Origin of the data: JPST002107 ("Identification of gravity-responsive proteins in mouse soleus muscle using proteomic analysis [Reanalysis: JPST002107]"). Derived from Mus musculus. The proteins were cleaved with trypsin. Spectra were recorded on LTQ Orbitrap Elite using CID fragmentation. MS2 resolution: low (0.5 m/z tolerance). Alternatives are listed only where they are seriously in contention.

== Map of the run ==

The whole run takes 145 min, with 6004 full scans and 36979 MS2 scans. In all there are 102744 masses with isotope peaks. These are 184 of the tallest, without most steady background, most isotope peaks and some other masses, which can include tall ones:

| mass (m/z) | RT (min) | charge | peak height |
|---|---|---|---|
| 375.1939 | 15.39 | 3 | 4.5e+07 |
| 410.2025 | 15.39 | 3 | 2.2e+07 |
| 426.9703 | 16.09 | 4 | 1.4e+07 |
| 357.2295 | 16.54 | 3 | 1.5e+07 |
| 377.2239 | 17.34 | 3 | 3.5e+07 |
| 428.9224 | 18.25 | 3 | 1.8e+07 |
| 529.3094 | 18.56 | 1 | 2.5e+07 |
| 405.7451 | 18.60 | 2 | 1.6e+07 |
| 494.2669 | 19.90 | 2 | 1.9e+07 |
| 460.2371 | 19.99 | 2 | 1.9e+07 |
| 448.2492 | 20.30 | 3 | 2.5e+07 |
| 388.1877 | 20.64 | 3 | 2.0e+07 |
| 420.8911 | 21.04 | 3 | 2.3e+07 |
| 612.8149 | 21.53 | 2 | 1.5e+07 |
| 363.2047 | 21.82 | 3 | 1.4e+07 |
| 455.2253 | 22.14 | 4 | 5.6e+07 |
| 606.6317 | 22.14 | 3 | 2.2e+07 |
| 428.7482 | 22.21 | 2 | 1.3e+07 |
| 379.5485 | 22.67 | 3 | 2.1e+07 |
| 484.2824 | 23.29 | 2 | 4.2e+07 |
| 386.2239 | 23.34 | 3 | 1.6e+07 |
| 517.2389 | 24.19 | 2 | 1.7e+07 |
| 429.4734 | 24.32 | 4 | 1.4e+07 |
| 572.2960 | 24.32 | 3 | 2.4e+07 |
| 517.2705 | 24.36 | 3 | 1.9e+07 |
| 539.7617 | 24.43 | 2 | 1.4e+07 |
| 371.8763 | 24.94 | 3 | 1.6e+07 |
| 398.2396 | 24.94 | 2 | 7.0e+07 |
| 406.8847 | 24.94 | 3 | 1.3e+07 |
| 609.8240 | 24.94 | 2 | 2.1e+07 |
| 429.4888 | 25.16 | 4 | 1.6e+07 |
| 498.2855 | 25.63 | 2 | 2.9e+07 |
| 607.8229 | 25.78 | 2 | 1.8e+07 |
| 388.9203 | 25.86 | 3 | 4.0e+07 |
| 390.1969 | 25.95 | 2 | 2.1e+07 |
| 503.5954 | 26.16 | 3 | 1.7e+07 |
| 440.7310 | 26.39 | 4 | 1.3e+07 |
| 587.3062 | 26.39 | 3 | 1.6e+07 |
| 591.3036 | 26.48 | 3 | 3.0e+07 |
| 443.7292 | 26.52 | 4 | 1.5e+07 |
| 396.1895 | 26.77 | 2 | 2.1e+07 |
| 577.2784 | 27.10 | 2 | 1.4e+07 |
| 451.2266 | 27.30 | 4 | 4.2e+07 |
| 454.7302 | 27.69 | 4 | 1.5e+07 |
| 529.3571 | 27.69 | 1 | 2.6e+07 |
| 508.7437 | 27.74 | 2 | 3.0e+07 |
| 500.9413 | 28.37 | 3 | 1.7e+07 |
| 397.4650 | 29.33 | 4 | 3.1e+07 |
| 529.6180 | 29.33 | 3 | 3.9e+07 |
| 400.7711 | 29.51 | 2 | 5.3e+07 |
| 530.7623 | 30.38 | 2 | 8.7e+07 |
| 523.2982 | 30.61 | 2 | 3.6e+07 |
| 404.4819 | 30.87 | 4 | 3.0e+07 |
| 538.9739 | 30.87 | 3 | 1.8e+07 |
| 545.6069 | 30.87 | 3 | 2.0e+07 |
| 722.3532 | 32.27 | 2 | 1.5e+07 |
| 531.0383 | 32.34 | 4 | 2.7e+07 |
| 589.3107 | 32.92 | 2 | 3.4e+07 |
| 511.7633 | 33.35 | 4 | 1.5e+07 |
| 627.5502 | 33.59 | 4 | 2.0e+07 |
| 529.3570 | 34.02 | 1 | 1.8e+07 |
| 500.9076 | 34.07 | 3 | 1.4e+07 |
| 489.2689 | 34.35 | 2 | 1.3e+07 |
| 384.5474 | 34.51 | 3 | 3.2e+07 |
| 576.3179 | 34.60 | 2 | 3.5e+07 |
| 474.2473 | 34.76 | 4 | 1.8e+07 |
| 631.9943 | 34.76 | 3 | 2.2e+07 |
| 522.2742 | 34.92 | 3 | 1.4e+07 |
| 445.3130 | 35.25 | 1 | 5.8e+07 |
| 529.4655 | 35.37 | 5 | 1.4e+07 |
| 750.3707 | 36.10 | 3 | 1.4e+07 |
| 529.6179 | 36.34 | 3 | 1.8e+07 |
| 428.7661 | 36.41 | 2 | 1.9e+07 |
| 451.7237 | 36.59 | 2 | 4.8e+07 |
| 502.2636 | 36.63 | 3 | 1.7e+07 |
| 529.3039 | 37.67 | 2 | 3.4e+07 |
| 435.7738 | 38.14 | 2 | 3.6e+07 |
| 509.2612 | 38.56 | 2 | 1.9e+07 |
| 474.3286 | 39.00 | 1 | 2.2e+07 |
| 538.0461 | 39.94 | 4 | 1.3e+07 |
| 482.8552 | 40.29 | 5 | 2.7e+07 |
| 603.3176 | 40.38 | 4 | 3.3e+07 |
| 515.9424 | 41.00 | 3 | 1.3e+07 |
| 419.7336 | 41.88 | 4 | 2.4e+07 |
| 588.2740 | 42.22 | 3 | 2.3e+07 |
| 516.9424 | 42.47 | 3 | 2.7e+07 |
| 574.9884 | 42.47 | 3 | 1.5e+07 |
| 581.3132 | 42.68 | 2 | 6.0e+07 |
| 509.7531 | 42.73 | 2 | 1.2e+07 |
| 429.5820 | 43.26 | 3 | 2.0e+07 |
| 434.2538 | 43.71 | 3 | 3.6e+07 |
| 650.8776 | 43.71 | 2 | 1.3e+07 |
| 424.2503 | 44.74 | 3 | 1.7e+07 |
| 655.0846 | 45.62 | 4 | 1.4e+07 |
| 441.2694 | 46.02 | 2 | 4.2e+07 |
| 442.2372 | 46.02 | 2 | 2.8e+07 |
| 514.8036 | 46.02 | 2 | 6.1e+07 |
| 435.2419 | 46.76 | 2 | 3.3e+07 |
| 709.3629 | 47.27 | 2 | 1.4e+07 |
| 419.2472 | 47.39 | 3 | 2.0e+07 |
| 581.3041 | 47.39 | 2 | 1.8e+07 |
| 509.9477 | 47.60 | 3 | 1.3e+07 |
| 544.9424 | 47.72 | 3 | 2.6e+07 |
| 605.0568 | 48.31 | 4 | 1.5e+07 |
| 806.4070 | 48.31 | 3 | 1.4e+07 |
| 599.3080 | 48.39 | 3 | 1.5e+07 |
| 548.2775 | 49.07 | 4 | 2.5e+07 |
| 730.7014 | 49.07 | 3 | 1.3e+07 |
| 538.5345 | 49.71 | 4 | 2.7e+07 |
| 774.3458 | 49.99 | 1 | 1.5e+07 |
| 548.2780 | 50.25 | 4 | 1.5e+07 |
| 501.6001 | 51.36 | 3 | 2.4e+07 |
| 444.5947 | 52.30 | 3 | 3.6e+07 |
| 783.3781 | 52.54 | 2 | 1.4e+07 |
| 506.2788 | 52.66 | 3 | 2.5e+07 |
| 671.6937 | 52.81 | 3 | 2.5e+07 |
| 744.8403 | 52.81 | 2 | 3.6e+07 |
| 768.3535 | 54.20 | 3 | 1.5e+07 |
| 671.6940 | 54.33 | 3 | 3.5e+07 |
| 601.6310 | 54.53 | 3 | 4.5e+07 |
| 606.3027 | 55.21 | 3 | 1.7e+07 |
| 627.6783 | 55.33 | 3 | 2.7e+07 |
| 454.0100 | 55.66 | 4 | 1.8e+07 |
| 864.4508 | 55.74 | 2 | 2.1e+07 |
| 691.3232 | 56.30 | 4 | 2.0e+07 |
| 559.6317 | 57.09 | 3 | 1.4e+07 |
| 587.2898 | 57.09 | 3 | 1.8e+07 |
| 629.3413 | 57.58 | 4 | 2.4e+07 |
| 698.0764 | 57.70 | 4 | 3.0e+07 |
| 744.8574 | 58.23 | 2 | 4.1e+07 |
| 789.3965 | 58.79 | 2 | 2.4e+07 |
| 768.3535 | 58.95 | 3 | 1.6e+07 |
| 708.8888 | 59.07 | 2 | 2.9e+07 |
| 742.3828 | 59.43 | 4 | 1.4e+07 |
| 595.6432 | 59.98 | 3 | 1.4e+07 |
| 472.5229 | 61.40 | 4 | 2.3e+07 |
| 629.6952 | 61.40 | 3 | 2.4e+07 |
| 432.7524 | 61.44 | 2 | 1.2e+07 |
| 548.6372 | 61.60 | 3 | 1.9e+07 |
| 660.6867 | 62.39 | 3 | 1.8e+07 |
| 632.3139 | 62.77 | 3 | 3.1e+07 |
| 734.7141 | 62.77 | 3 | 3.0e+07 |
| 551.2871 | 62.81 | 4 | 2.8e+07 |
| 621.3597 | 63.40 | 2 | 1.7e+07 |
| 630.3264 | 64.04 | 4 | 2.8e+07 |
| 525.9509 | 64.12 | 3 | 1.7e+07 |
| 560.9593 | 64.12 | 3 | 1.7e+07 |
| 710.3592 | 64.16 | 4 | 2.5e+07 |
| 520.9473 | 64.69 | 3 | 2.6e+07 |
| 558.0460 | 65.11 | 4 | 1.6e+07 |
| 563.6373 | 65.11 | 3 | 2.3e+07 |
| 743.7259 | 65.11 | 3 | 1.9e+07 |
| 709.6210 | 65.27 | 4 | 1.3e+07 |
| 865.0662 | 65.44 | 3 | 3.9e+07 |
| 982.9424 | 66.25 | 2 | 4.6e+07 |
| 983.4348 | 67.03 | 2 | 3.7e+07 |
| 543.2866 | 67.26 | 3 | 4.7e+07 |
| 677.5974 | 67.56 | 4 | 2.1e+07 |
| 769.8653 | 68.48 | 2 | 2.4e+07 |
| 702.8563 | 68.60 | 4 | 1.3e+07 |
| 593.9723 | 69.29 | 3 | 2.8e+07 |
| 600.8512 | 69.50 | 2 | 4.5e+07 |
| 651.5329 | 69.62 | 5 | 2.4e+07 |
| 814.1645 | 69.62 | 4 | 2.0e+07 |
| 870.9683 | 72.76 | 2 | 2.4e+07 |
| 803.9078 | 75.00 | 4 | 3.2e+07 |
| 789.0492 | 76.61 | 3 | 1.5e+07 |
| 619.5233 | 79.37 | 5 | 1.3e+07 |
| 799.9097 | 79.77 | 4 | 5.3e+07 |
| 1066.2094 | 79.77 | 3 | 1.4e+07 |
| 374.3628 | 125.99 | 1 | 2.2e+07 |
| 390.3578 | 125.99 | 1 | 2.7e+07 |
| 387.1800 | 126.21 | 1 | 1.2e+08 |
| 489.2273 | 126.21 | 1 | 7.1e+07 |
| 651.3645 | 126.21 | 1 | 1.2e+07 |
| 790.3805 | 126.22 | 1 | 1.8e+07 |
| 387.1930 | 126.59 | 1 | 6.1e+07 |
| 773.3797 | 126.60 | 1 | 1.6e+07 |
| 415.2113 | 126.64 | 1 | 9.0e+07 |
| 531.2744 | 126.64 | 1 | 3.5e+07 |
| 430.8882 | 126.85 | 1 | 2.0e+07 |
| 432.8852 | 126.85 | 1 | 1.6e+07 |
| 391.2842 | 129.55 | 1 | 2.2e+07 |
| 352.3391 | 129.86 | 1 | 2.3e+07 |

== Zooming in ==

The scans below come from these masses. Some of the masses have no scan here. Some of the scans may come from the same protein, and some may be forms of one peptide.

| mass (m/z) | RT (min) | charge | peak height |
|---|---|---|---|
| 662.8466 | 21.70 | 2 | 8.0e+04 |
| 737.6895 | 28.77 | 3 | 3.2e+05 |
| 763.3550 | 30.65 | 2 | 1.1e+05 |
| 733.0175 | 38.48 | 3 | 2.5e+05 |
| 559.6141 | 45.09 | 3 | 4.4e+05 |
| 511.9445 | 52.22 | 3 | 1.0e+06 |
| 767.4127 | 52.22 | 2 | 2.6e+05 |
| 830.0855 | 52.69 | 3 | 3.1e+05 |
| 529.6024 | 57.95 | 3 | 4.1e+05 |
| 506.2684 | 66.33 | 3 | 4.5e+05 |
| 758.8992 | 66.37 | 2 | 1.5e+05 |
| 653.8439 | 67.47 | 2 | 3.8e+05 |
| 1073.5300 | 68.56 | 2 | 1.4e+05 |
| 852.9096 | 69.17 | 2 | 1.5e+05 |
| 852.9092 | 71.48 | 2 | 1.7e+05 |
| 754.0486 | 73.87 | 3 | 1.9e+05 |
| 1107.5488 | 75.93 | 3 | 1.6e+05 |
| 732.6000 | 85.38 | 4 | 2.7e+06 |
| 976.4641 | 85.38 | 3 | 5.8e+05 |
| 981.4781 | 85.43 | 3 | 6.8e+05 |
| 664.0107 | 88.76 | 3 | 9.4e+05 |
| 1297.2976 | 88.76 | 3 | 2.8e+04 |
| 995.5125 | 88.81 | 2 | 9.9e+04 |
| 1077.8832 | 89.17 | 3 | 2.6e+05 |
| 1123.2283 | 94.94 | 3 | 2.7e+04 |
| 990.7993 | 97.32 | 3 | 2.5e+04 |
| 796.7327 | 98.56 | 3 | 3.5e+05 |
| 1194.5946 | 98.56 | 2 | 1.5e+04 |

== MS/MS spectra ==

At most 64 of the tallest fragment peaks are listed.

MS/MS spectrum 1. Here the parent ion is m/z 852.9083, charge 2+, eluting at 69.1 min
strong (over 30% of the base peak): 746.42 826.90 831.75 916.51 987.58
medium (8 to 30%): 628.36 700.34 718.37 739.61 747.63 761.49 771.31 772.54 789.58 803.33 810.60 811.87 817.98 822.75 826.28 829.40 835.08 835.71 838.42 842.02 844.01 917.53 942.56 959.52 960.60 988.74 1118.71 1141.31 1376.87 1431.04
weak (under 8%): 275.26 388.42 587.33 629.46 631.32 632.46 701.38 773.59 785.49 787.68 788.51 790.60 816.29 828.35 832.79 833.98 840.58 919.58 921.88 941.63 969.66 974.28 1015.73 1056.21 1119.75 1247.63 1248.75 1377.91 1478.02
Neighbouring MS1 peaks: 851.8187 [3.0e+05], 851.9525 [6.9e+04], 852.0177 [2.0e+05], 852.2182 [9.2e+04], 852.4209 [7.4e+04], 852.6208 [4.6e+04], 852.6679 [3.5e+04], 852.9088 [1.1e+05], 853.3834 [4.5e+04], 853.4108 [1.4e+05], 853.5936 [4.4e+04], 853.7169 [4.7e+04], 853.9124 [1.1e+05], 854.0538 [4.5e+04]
Candidates: none found

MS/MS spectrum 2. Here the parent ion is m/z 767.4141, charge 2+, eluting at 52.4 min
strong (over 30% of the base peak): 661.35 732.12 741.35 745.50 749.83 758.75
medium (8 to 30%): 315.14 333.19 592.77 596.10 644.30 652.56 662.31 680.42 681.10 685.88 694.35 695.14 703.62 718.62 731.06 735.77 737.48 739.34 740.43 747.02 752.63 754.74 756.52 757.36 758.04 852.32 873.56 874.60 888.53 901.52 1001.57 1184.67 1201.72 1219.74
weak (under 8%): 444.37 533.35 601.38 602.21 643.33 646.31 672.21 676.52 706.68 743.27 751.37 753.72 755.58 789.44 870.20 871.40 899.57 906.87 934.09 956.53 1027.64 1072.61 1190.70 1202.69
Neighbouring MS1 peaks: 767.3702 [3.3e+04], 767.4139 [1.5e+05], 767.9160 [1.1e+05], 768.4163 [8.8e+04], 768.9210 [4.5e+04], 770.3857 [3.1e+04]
Candidates:
#1 QRNFDKVLAEWK, secure, 99%
Matched peaks: y2 (333.19) | y4 (533.35) | y5 (646.31) | y6 (745.50) | y7 (873.56) | y11²⁺ (703.62) | b5 (661.35) | b6 (789.44) | b7 (888.53) | b8 (1001.57) | b9 (1072.61) | b10 (1201.72) | b10²⁺ (601.38) | y2-H2O (315.14) | y3-H2O (444.37) | b5-H2O (643.33) | b5-NH3 (644.30) | b7-NH3 (871.40) | b10-NH3 (1184.67) | b11²⁺ or y11-H2O²⁺ (694.35) | p-H2O²⁺ (758.75) | b5 iso1 (662.31) | y7 iso1 (874.60) | b10 iso1 (1202.69)

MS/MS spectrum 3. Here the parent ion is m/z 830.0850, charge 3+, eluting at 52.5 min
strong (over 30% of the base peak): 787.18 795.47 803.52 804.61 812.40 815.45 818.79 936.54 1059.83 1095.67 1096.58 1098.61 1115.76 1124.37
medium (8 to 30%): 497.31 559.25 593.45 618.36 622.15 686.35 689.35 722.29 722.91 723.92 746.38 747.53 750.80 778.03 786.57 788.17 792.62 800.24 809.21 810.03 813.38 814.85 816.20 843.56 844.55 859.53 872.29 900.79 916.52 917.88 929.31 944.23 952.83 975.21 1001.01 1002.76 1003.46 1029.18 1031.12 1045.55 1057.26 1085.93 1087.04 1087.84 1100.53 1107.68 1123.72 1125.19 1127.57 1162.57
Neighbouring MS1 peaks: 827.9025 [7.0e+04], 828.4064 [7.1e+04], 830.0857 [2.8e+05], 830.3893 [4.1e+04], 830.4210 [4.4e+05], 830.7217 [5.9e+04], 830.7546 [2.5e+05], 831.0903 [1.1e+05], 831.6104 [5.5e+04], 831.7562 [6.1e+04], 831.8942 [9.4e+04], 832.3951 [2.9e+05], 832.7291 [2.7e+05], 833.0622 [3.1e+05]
Candidates:
#1 [Carbamidomethyl]-IKELTERAEDEEEINAELTAK, outside chance, 20%
#2 IK[Carbamidomethyl]ELTERAEDEEEINAELTAK, outside chance, 15%
#3 IKELTERAEDEEEINAE[Carbamidomethyl]LTAK, outside chance, 15%
#4 IKELTERAEDEEEINAELTAK[Carbamidomethyl], outside chance, 5%
Matched peaks (best match): y7 (746.38) | y10²⁺ (559.25) | y18²⁺ (1031.12) | y19²⁺ (1095.67) | b9 (1127.57) | b10²⁺ (622.15) | b12²⁺ (750.80) | b13²⁺ (815.45) | b17²⁺ (1029.18) | y8 or y15²⁺ (859.53) | y7 iso1 (747.53)

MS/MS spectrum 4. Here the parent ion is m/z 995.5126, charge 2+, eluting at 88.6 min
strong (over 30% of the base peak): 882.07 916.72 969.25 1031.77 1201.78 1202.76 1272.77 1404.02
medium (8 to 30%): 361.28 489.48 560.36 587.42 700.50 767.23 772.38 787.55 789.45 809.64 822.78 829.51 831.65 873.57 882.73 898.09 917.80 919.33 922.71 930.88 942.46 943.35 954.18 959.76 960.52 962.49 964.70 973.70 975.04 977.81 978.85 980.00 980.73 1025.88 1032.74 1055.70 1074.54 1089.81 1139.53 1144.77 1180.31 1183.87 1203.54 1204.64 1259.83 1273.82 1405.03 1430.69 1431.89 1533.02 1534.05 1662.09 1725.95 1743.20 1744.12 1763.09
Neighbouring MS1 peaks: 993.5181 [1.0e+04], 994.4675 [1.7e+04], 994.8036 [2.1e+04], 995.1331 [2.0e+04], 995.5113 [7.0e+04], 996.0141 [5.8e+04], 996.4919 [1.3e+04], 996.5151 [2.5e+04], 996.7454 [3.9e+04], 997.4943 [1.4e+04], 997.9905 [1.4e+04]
Candidates:
#1 NLTEEMAGLDENIAKLTK, secure, 99%
Matched peaks: y3 (361.28) | y4 (489.48) | y5 (560.36) | y7 (787.55) | y8 (916.72) | y9 (1031.77) | y10 (1144.77) | y11 (1201.78) | y12 (1272.77) | y13 (1404.02) | y14 (1533.02) | y14²⁺ (767.23) | y15 (1662.09) | y15²⁺ (831.65) | y16 (1763.09) | y16²⁺ (882.07) | b5 (587.42) | b7 (789.45) | b9 (959.76) | b10 (1074.54) | b13 (1430.69) | b16 (1743.20) | y11-H2O (1183.87) | b6-H2O (700.50) | b7-NH3 (772.38) | b8-NH3 (829.51) | b9-NH3 (942.46) | b16-NH3 (1725.95) | y8 iso1 (917.80) | b9-NH3 iso1 (943.35) | y9 iso1 (1032.74) | y11 iso1 (1202.76) | y12 iso1 (1273.82) | y13 iso1 (1405.03) | b13 iso1 (1431.89) | y14 iso1 (1534.05) | b16 iso1 (1744.12)

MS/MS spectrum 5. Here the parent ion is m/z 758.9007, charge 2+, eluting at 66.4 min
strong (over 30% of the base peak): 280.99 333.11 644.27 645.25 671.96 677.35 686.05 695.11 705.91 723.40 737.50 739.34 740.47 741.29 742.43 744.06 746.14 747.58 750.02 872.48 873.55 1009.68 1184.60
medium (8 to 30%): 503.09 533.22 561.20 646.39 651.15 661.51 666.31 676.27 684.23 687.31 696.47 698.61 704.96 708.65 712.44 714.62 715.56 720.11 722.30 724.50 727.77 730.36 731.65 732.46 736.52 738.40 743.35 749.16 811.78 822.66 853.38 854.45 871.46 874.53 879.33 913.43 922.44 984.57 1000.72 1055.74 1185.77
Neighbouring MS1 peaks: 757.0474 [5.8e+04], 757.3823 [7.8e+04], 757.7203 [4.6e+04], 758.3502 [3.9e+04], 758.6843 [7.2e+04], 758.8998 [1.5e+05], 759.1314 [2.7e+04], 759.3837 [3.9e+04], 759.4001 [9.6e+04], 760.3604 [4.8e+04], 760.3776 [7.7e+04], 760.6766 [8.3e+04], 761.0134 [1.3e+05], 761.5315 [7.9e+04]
Relative to scan 2, the neutral mass is about 17.03 Da lighter. Recurring here: scan 2's y2, y4 and y7. Moved by the same mass: scan 2's b5 to 644.27, b7 to 871.46, b8 to 984.57, b9 to 1055.74, b10 to 1184.60.
Candidates:
#1 [Gln->pyro-Glu]-QRNFDKVLAEWK, secure, 99%
Matched peaks: y2 (333.11) | y4 (533.22) | y7 (873.55) | b5 (644.27) | b7 (871.46) | b8 (984.57) | b9 (1055.74) | b10 (1184.60) | b11²⁺ (686.05) | b7-H2O (853.38) | p-H2O²⁺ (750.02) | b5 iso1 (645.25) | y7 iso1 (874.53) | b10 iso1 (1185.77)

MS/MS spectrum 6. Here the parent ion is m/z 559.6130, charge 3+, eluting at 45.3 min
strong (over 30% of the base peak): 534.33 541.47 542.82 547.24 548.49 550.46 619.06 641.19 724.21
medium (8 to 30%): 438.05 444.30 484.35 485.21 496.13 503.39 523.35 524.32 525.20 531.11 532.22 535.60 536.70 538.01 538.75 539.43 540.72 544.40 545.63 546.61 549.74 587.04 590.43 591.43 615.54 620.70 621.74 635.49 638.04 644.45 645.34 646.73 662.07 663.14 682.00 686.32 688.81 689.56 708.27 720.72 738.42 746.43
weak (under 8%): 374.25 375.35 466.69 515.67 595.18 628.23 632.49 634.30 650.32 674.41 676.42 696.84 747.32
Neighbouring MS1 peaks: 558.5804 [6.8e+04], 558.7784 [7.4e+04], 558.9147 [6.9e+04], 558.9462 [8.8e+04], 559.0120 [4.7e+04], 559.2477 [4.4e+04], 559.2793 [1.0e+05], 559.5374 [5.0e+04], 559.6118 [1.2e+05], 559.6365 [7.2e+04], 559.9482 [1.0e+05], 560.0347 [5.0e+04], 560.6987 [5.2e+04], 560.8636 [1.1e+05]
Candidates:
#1 [Carbamidomethyl]-QLDEKDAMVSQLSR, uncertain, 40%
Matched peaks: y4 (503.39) | y5 (590.43) | y6 (689.56) | y11²⁺ (632.49) | y13²⁺ (746.43) | b9²⁺ (544.40) | y5 iso1 (591.43)

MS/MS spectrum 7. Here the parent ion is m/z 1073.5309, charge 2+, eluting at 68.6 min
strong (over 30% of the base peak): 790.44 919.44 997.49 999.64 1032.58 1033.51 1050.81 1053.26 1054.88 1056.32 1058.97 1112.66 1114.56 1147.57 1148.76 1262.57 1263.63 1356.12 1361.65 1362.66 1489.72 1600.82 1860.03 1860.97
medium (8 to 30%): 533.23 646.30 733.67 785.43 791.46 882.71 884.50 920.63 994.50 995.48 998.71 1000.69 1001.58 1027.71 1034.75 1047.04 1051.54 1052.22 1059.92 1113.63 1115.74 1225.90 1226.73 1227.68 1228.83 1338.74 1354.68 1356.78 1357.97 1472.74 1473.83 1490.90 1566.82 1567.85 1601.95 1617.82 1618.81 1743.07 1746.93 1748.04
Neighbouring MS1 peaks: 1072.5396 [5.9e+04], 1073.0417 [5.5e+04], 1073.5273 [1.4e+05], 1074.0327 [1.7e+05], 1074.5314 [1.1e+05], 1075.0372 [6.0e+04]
Candidates:
#1 [Carbamidomethyl]-TKLEQQVDDLEGSLEQEK, favoured, 75%
#2 TK[Carbamidomethyl]LEQQVDDLEGSLEQEK, outside chance, 10%
Matched peaks (best match): y4 (533.23) | y5 (646.30) | y7 (790.44) | y8 (919.44) | y9 (1032.58) | y10 (1147.57) | y11 (1262.57) | y12 (1361.65) | y13 (1489.72) | y14 (1617.82) | y15 (1746.93) | y16 (1860.03) | y17²⁺ (994.50) | b6 (785.43) | b7 (884.50) | b8 (999.64) | b9 (1114.56) | b10 (1227.68) | b11 (1356.78) | b11-H2O (1338.74) | y13-NH3 or a13 (1472.74) | y7 iso1 (791.46) | y8 iso1 (920.63) | b8 iso1 (1000.69) | y9 iso1 (1033.51) | b9 iso1 (1115.74) | y10 iso1 (1148.76) | b10 iso1 (1228.83) | y11 iso1 (1263.63) | b11 iso1 (1357.97) | y12 iso1 (1362.66) | y13 iso1 (1490.90) | y15 iso1 (1748.04) | y16 iso1 (1860.97)

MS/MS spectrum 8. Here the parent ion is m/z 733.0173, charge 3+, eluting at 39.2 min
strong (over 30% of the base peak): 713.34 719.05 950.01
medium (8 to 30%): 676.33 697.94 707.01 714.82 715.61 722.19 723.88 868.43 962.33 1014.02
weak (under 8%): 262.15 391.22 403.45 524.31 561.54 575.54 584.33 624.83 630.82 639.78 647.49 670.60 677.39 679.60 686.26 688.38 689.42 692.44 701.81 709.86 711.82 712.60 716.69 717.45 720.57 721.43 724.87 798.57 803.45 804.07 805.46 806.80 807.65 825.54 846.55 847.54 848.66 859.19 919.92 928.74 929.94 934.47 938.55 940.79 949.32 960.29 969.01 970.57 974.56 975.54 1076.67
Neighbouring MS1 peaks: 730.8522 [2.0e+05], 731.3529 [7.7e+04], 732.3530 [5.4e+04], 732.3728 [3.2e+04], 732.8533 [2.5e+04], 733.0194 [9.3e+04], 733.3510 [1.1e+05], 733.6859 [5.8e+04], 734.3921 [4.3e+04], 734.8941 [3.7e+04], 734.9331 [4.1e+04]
Candidates:
#1 [Carbamyl]-QKYEETQAELEASQKESR, favoured, 70%
#2 QK[Carbamyl]YEETQAELEASQKESR, outside chance, 15%
Matched peaks (best match): y2 (262.15) | y3 (391.22) | y5 (647.49) | y7 (805.46) | y8 (934.47) | y9²⁺ (524.31) | y14²⁺ (803.45) | y17³⁺ (676.33) | b5 (721.43)

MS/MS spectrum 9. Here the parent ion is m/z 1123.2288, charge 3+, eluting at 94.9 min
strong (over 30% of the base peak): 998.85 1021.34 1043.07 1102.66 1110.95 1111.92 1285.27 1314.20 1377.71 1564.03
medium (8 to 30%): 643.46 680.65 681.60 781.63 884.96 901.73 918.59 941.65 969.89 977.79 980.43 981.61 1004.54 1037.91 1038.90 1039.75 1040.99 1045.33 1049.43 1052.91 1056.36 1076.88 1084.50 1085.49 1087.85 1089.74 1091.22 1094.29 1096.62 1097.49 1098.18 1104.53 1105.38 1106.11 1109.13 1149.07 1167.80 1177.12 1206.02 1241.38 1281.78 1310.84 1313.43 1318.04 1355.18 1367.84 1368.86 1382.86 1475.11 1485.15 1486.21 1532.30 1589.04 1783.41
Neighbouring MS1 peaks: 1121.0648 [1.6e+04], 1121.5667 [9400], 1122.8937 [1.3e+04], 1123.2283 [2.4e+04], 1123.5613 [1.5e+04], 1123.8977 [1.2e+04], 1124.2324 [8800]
Candidates:
#1 QIDQEKSELQASLEEAEASLEHEEGK[Carboxymethyl]ILR, outside chance, 30%
Matched peaks: y8 (1039.75) | y10 (1281.78) | y15²⁺ (884.96) | y18²⁺ (1049.43) | y19²⁺ (1085.49) | y20²⁺ (1149.07) | y21²⁺ (1206.02) | y24²⁺ (1377.71) | y27²⁺ (1564.03) | y27³⁺ (1043.07) | y11 or y24-H2O²⁺ (1368.86)

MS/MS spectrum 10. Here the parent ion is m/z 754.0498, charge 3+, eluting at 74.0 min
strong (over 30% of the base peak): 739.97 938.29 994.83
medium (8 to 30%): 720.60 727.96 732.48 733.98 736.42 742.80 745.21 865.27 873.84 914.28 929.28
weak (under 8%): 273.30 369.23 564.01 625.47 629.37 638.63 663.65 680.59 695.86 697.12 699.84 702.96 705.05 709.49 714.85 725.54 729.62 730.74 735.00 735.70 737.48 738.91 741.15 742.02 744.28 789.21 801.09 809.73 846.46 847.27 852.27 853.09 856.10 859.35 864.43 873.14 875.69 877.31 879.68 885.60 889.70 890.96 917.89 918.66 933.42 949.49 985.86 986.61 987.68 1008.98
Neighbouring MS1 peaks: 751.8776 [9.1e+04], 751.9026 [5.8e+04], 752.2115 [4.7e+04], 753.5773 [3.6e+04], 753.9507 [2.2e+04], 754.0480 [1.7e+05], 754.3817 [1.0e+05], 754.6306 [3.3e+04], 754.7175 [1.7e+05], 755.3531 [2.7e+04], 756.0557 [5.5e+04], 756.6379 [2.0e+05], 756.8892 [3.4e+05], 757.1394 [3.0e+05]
Candidates:
#1 TK[Carbamyl]LEQQVDDLEGSLEQEKK, favoured, 65%
#2 [Carbamyl]-TKLEQQVDDLEGSLEQEKK, outside chance, 25%
Matched peaks (best match): y12²⁺ (695.86) | y13²⁺ (745.21) | y15²⁺ (873.84) | y16²⁺ (938.29) | y17²⁺ (994.83) | y18³⁺ (720.60) | b2 (273.30) | b15²⁺ (865.27) | y13-H2O²⁺ (736.42) | b16²⁺ or y16-H2O²⁺ (929.28)

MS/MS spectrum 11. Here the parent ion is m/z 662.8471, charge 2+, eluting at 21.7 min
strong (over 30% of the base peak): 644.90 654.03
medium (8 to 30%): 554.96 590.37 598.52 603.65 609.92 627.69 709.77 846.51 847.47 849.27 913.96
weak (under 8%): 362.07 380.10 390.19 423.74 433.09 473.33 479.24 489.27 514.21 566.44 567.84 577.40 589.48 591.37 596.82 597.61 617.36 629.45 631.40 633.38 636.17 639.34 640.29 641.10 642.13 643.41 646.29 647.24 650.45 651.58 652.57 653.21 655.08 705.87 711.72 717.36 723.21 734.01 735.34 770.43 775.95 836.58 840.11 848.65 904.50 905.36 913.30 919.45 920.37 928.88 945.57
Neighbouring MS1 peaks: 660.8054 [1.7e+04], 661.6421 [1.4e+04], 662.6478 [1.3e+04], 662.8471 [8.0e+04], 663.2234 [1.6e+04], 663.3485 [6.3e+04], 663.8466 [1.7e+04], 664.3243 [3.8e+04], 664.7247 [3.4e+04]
Candidates:
#1 ESYVK[Carbamidomethyl]ATVQSR, favoured, 75%
Matched peaks: y3 (390.19) | y4 (489.27) | y5 (590.37) | y7 (846.51) | y8 (945.57) | y9²⁺ (554.96) | y10²⁺ (598.52) | b3 (380.10) | b4 (479.24) | b6 (735.34) | y6-H2O (643.41) | b3-H2O (362.07) | b5-H2O (646.29) | b6-H2O (717.36) | p-H2O²⁺ (654.03) | y5 iso1 (591.37) | y7 iso1 (847.47)

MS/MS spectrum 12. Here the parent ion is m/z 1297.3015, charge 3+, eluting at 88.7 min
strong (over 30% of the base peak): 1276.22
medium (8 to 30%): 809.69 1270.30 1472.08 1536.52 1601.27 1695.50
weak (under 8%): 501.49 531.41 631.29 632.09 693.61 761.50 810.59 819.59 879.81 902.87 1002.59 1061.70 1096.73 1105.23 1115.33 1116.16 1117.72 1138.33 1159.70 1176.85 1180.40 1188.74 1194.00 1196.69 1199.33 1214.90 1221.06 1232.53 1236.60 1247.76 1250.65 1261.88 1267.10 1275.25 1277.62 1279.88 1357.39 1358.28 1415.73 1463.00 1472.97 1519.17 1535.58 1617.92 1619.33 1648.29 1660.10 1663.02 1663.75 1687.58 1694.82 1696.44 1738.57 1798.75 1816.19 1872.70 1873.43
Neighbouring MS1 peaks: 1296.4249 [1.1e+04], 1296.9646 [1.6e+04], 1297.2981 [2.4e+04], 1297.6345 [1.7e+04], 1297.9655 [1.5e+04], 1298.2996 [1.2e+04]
Candidates:
#1 MVALM[Oxidation]QEKNDLQLQVQAEADGLADAEERC[Carbamidomethyl]DQLIK isolated at M+1, uncertain, 45%
#2 M[Oxidation]VALMQEKNDLQLQVQAEADGLADAEERC[Carbamidomethyl]DQLIK isolated at M+1, outside chance, 30%
#3 MVALM[Oxidation]QEKN[Deamidated]DLQLQVQAEADGLADAEERC[Carbamidomethyl]DQLIK, outside chance, 5%
Matched peaks (best match): y4 (501.49) | y10 (1261.88) | y14 (1617.92) | y14²⁺ (809.69) | y18²⁺ (1002.59) | y20²⁺ (1116.16) | y21²⁺ (1180.40) | y24²⁺ (1357.39) | y26²⁺ (1472.08) | b7 (819.59) | b10 (1176.85) | b15²⁺ (879.81) | b10-NH3 (1159.70)

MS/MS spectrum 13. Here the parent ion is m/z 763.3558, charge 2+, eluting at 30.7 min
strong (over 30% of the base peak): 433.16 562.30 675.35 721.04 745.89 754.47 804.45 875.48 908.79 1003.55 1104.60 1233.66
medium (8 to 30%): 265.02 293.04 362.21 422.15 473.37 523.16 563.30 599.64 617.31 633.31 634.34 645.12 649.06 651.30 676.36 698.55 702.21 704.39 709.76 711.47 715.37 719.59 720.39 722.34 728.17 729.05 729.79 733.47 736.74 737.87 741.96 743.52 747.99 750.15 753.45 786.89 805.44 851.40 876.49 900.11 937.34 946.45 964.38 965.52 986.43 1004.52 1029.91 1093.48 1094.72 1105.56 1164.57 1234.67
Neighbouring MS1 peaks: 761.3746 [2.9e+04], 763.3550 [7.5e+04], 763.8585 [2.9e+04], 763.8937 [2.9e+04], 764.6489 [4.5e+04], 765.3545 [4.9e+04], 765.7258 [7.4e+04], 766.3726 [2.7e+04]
Candidates:
#1 YEETQAELEASQK, secure, 99%
Matched peaks: y3 (362.21) | y4 (433.16) | y5 (562.30) | y6 (675.35) | y7 (804.45) | y8 (875.48) | y9 (1003.55) | y10 (1104.60) | y11 (1233.66) | y11²⁺ (617.31) | b2 (293.04) | b3 (422.15) | b4 (523.16) | b5 (651.30) | b6 (722.34) | b7 (851.40) | b8 (964.38) | b9 (1093.48) | b10 (1164.57) | b5-H2O (633.31) | b6-H2O (704.39) | b8-H2O (946.45) | p-H2O²⁺ (754.47) | y5 iso1 (563.30) | y6 iso1 (676.36) | y7 iso1 (805.44) | y8 iso1 (876.49) | b8 iso1 (965.52) | y9 iso1 (1004.52) | y10 iso1 (1105.56) | y11 iso1 (1234.67)

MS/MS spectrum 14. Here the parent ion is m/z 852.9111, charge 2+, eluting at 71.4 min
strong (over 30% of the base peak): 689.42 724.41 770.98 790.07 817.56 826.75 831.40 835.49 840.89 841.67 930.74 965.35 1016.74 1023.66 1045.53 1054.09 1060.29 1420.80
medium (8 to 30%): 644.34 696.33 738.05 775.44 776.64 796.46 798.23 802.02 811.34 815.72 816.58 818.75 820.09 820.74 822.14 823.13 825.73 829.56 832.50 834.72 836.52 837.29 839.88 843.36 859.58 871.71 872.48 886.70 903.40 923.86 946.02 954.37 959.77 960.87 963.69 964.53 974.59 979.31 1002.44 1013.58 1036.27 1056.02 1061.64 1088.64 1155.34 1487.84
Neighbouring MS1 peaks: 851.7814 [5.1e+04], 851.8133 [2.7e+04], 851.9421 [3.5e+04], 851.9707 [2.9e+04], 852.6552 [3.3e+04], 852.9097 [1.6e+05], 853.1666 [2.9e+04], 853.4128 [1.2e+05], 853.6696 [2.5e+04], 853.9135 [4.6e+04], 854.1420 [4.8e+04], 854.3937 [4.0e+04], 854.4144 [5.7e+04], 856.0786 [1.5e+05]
Candidates:
#1 [Carbamidomethyl]-NLTEEMAGLDENIAK, favoured, 65%
Matched peaks: y6 (689.42) | y8 (859.58) | y9 (930.74) | y10 (1061.64) | y13 (1420.80) | b5 (644.34) | b6 (775.44) | b8 (903.40) | b9 (1016.74) | b13 (1487.84)

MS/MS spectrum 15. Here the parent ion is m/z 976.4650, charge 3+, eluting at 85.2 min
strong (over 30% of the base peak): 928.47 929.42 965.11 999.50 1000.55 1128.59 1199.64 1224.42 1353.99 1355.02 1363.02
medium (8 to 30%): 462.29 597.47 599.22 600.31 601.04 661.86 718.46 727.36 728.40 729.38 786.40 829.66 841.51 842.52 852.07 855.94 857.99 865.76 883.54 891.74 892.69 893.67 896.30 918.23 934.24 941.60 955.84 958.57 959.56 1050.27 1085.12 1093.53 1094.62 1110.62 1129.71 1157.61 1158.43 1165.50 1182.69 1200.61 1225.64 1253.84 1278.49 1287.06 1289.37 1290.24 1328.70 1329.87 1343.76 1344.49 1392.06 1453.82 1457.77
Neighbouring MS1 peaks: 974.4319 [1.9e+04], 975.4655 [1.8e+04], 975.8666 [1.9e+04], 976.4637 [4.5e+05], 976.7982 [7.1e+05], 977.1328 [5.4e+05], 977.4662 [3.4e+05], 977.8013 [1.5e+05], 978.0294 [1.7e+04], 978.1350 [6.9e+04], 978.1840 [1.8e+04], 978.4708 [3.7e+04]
Candidates:
#1 QIDQEKSELQASLEEAEASLEHEEGK, secure, 99%
Matched peaks: y4 (462.29) | y5 (599.22) | y6 (728.40) | y7 (841.51) | y8 (928.47) | y9 (999.50) | y10 (1128.59) | y12 (1328.70) | y13 (1457.77) | y15²⁺ (829.66) | y19²⁺ (1050.27) | y20²⁺ (1093.53) | y21²⁺ (1157.61) | y24²⁺ (1343.76) | b8 (958.57) | b17²⁺ (965.11) | b24²⁺ (1363.02) | b23-H2O²⁺ (1289.37) | b15-H2O²⁺ or y16-H2O²⁺ (855.94) | y11 or b10 (1199.64) | y7 iso1 (842.52) | y8 iso1 (929.42) | y10 iso1 (1129.71)

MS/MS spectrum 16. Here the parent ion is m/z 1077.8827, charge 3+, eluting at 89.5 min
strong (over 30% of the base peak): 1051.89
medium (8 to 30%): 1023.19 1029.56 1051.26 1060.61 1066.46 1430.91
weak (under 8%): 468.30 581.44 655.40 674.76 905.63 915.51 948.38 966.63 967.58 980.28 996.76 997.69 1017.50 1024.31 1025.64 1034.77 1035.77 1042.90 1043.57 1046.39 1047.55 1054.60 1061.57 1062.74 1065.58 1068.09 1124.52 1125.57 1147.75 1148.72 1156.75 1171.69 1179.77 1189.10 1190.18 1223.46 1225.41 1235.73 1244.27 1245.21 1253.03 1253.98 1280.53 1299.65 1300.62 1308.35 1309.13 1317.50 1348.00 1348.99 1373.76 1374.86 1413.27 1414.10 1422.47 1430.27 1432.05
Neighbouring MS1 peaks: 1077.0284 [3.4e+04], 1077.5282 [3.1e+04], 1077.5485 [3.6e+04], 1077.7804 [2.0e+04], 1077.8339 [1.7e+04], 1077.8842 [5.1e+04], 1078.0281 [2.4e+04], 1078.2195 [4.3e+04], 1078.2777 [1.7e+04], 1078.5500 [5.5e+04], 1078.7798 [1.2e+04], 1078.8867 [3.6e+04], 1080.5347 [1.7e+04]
Candidates:
#1 ENKNLQQEISDLTEQ[Deamidated]IAEGGKHIHELEK, uncertain, 45%
#2 ENKNLQQEISDLTEQIAEGGKHIHELEK isolated at M+1, outside chance, 20%
Matched peaks (best match): y5 (655.40) | y10 (1147.75) | y19²⁺ (1068.09) | y21²⁺ (1189.10) | y24²⁺ (1373.76) | y25²⁺ (1430.91) | b11 (1299.65) | b27-H2O³⁺ (1023.19) | b27³⁺ or y27-NH3³⁺ (1029.56) | y10 iso1 (1148.72)

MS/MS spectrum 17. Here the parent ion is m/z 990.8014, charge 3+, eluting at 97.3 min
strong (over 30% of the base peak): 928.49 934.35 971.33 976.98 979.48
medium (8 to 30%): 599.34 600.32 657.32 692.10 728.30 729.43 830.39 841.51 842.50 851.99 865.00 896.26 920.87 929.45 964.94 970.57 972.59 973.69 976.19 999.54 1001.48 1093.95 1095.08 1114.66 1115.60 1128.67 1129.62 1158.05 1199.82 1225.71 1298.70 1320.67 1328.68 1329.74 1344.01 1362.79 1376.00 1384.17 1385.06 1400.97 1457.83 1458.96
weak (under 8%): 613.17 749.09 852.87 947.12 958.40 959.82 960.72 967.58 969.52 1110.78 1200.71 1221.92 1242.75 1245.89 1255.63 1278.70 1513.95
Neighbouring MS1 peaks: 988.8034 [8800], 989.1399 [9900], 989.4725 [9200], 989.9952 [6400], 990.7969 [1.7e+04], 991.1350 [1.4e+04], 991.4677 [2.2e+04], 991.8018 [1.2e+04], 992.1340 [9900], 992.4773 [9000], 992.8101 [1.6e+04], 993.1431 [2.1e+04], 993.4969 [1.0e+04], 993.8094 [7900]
Compared with scan 15, the neutral mass is about 43.01 Da heavier. The peaks in common include scan 15's y8, y9, y10, y12, y13, y20²⁺, y21²⁺ and y24²⁺. Moved by the same mass, divided by the ion's charge: that scan's b8 to 1001.48, b24²⁺ to 1384.17.
Candidates:
#1 [Carbamyl]-QIDQEKSELQASLEEAEASLEHEEGK, probable, 85%
Matched peaks: y5 (599.34) | y6 (728.30) | y7 (841.51) | y8 (928.49) | y9 (999.54) | y10 (1128.67) | y11 (1199.82) | y12 (1328.68) | y13 (1457.83) | y16²⁺ (865.00) | y20²⁺ (1093.95) | y21²⁺ (1158.05) | y24²⁺ (1344.01) | b5 (657.32) | b8 (1001.48) | b9 (1114.66) | b10 (1242.75) | b13 (1513.95) | b24²⁺ (1384.17) | b10-NH3 (1225.71) | y7 iso1 (842.50) | y8 iso1 (929.45) | y10 iso1 (1129.62) | y11 iso1 (1200.71) | y12 iso1 (1329.74) | y13 iso1 (1458.96)

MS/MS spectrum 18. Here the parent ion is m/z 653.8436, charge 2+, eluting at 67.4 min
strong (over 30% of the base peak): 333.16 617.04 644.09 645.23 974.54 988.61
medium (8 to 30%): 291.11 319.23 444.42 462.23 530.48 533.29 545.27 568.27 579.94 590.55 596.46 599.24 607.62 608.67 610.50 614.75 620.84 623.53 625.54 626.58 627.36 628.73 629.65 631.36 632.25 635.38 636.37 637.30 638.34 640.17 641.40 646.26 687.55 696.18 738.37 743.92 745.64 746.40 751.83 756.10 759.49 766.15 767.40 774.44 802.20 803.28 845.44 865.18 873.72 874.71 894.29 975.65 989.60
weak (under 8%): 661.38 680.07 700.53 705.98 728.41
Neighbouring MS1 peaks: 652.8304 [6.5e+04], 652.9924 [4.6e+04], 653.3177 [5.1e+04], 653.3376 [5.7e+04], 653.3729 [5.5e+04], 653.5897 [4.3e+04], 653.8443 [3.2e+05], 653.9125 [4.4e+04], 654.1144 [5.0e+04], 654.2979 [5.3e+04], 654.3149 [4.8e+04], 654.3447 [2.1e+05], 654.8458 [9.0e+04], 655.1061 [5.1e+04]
Relative to scan 2, this peptide measures about 227.14 Da lighter. The peaks in common include that scan's y2, y4, y6 and y7. Moved by the same mass: that scan's b7 to 661.38 (b5 here), b8 to 774.44 (b6 here), b9 to 845.44 (b7 here), b10 to 974.54 (b8 here).
Candidates:
#1 [Carbamidomethyl]-NFDKVLAEWK, favoured, 70%
Matched peaks: y2 (333.16) | y3 (462.23) | y4 (533.29) | y6 (745.64) | y7 (873.72) | y8 (988.61) | b2 (319.23) | b5 (661.38) | b6 (774.44) | b7 (845.44) | b8 (974.54) | y6-NH3 (728.41) | b4-NH3 (545.27) | a2 (291.11) | y7 iso1 (874.71) | b8 iso1 (975.65) | y8 iso1 (989.60)

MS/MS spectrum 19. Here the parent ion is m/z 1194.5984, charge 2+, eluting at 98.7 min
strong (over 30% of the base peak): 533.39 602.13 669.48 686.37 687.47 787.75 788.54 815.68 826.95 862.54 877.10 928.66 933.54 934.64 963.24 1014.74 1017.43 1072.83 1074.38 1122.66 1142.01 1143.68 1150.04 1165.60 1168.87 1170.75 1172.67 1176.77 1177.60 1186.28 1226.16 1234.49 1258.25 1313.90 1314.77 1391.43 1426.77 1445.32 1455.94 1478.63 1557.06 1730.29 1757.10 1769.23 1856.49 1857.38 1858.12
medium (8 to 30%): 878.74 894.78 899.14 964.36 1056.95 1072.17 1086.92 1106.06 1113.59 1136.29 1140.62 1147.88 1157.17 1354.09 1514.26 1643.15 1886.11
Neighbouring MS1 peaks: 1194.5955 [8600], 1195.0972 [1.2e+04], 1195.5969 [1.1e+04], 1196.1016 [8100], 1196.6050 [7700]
Candidates:
#1 [Carbamidomethyl]-ANLMQAEIEELRASLEQTER, outside chance, 35%
Matched peaks: y4 (533.39) | y7 (862.54) | y8 (933.54) | y10²⁺ (602.13) | y13²⁺ (787.75) | b6 (686.37) | b7 (815.68) | b8 (928.66) | b12 (1455.94) | y15-H2O²⁺ (878.74) | y8 iso1 (934.64)

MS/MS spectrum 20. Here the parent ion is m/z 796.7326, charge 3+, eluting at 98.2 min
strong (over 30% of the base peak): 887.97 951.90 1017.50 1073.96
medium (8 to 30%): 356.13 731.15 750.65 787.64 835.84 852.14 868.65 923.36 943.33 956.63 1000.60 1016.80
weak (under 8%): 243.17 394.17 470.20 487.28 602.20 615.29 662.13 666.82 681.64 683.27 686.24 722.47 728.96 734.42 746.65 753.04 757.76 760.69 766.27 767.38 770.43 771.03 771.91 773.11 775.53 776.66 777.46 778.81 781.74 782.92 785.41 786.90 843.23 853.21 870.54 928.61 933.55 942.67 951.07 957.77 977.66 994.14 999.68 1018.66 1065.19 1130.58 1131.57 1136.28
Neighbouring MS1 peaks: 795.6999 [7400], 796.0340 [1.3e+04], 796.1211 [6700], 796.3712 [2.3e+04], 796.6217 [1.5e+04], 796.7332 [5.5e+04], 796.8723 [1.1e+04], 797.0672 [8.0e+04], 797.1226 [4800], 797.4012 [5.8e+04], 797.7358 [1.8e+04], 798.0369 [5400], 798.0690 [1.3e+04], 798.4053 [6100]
Candidates:
#1 [Carbamidomethyl]-ANLMQAEIEELRASLEQTER, probable, 85%
Matched peaks: y6 (775.53) | y8 (933.55) | y12²⁺ (731.15) | y13²⁺ (787.64) | y14²⁺ (852.14) | y16²⁺ (951.90) | y17²⁺ (1016.80) | y18²⁺ (1073.96) | y19²⁺ (1130.58) | b2 (243.17) | b3 (356.13) | b4 (487.28) | b5 (615.29) | b6 (686.24) | y16-NH3²⁺ (943.33)

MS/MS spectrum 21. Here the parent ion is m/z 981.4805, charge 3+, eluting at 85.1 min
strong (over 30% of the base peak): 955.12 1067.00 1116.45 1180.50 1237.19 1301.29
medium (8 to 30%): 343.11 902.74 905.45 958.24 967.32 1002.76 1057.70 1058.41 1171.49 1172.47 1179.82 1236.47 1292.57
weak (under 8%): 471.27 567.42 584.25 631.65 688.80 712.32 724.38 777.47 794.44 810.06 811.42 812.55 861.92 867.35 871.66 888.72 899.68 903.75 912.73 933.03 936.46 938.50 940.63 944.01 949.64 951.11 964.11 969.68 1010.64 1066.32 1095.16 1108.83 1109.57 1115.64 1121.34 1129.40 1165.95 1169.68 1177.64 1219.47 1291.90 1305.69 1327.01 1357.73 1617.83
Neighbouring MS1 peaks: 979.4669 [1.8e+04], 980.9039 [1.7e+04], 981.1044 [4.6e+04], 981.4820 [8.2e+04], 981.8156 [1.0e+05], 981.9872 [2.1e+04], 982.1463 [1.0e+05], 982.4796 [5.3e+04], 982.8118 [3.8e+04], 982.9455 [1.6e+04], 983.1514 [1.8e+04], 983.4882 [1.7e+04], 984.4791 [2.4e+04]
Candidates:
#1 NDLQLQVQAEADGLADAEERC[Carbamidomethyl]DQLIK, secure, 99%
Matched peaks: y11²⁺ (688.80) | y12²⁺ (724.38) | y14 (1617.83) | y16²⁺ (902.74) | y17²⁺ (967.32) | y18²⁺ (1002.76) | y20²⁺ (1116.45) | y21²⁺ (1180.50) | y22²⁺ (1236.47) | y24³⁺ (905.45) | b3 (343.11) | b4 (471.27) | b5 (584.25) | b6 (712.32) | b7 (811.42) | b9 (1010.64) | y19-H2O²⁺ (1057.70) | b7-NH3 (794.44) | y17-H2O²⁺ or y17-NH3²⁺ (958.24) | y21-NH3²⁺ or y21-H2O²⁺ (1171.49) | b7 iso1 (812.55)

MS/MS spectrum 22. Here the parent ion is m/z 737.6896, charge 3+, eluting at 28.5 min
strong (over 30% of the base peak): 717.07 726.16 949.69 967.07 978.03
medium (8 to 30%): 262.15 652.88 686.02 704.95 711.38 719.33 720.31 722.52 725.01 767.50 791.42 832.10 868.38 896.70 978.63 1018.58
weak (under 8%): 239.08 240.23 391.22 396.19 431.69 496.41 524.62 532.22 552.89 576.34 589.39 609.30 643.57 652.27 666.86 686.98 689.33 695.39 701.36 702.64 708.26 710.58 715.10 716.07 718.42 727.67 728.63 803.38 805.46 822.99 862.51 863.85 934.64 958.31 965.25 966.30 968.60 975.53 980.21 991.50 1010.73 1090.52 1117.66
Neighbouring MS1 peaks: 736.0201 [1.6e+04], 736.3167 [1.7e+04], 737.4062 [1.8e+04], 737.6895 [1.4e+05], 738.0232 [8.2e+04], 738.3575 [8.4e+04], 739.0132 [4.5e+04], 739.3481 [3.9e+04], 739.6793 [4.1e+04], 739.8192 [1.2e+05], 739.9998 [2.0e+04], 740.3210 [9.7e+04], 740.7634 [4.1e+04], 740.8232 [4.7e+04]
Candidates: unknown

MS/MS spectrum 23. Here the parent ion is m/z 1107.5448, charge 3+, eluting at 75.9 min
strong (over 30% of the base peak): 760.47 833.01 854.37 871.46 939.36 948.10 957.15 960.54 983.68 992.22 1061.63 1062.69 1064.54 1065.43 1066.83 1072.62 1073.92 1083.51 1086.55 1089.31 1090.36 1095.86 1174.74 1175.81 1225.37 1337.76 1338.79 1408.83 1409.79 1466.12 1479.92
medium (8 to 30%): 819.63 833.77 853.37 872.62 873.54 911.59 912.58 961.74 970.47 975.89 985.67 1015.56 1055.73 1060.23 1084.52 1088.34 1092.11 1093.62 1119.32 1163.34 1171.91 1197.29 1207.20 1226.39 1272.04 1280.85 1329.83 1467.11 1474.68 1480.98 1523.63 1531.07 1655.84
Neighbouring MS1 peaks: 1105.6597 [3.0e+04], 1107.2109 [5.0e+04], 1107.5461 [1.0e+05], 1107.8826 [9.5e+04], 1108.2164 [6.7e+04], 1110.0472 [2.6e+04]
Candidates:
#1 QREEQAEPDGTEVADK[Carboxymethyl]AAYLTSLNSADLLK, uncertain, 40%
Matched peaks: y7 (760.47) | y8 (873.54) | y9 (960.54) | y10 (1061.63) | y11 (1174.74) | y12 (1337.76) | y13 (1408.83) | y14 (1479.92) | b7 (871.46) | b9 (1083.51) | b15 (1655.84) | b17²⁺ (957.15) | b19²⁺ (1073.92) | b27²⁺ (1474.68) | b7-H2O (853.37) | b14-NH3 (1523.63) | b15-H2O²⁺ (819.63) | b16-H2O²⁺ (912.58) | b27³⁺ or b18-H2O²⁺ (983.68) | b7 iso1 (872.62) | y9 iso1 (961.74) | y10 iso1 (1062.69) | b9 iso1 (1084.52) | y11 iso1 (1175.81) | y12 iso1 (1338.79) | y13 iso1 (1409.79) | y14 iso1 (1480.98)

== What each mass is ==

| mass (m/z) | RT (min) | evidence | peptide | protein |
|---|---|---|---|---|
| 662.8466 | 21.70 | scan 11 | ESYVK[Carbamidomethyl]ATVQSR (uncertain) | Myh4, if the peptide is right |
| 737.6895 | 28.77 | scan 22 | unlabelled | - |
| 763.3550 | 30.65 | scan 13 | YEETQAELEASQK | Myh4 |
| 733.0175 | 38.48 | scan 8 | [Carbamyl]-QKYEETQAELEASQKESR (site uncertain) | Myh4 |
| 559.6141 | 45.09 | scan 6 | [Carbamidomethyl]-QLDEKDAMVSQLSR (only a guess) | Myh4, if the peptide is right |
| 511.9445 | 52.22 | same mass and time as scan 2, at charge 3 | QRNFDKVLAEWK | Myh4 (or a close relative) |
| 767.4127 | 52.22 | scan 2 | QRNFDKVLAEWK | Myh4 (or a close relative) |
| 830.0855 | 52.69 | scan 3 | [Carbamidomethyl]-IKELTERAEDEEEINAELTAK (only a guess) | Myh4, if the peptide is right |
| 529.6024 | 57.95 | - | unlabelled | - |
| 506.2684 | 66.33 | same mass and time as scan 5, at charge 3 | [Gln->pyro-Glu]-QRNFDKVLAEWK | Myh4 (or a close relative) |
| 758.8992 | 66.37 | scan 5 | [Gln->pyro-Glu]-QRNFDKVLAEWK | Myh4 (or a close relative) |
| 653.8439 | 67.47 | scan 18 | [Carbamidomethyl]-NFDKVLAEWK (uncertain) | Myh4 (or a close relative), if the peptide is right |
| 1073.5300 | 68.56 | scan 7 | [Carbamidomethyl]-TKLEQQVDDLEGSLEQEK (site uncertain) | Myh4 (or a close relative) |
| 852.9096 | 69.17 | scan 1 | unlabelled | - |
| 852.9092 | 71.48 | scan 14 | [Carbamidomethyl]-NLTEEMAGLDENIAK (uncertain) | Myh4 (or a close relative), if the peptide is right |
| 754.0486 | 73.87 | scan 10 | TK[Carbamyl]LEQQVDDLEGSLEQEKK (site uncertain) | Myh4 (or a close relative) |
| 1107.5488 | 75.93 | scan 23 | QREEQAEPDGTEVADK[Carboxymethyl]AAYLTSLNSADLLK (only a guess) | Myh4, if the peptide is right |
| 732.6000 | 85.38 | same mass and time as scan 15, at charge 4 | QIDQEKSELQASLEEAEASLEHEEGK | Myh4 |
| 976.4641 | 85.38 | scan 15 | QIDQEKSELQASLEEAEASLEHEEGK | Myh4 |
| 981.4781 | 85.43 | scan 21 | NDLQLQVQAEADGLADAEERC[Carbamidomethyl]DQLIK | Myh4 |
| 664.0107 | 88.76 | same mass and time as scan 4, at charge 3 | NLTEEMAGLDENIAKLTK | Myh4 (or a close relative) |
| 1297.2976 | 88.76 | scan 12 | MVALM[Oxidation]QEKNDLQLQVQAEADGLADAEERC[Carbamidomethyl]DQLIK isolated at M+1 (modification uncertain) | Myh4 |
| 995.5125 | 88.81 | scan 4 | NLTEEMAGLDENIAKLTK | Myh4 (or a close relative) |
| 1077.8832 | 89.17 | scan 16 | ENKNLQQEISDLTEQ[Deamidated]IAEGGKHIHELEK (only a guess) | Myh4 (or a close relative), if the peptide is right |
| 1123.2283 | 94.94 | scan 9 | QIDQEKSELQASLEEAEASLEHEEGK[Carboxymethyl]ILR (only a guess) | Myh4, if the peptide is right |
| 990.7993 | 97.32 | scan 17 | [Carbamyl]-QIDQEKSELQASLEEAEASLEHEEGK | Myh4 |
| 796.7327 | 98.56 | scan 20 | [Carbamidomethyl]-ANLMQAEIEELRASLEQTER | Myh4 |
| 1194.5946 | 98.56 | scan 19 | [Carbamidomethyl]-ANLMQAEIEELRASLEQTER (only a guess) | Myh4, if the peptide is right |

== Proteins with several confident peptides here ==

- Scans 2, 4, 5, 7, 8, 10, 12, 13, 15, 17, 20 and 21: 10 peptides of Myosin-4 (Myh4, Q5SX39). These scans cover residues 881-914, 981-998, 1029-1047, 1450-1479, 1536-1561 and 1682-1701 of its 1939 residues. 4 of the peptides could also come from a close relative. Scans 3, 6, 9, 11, 14, 16, 18, 19 and 23 may belong here too.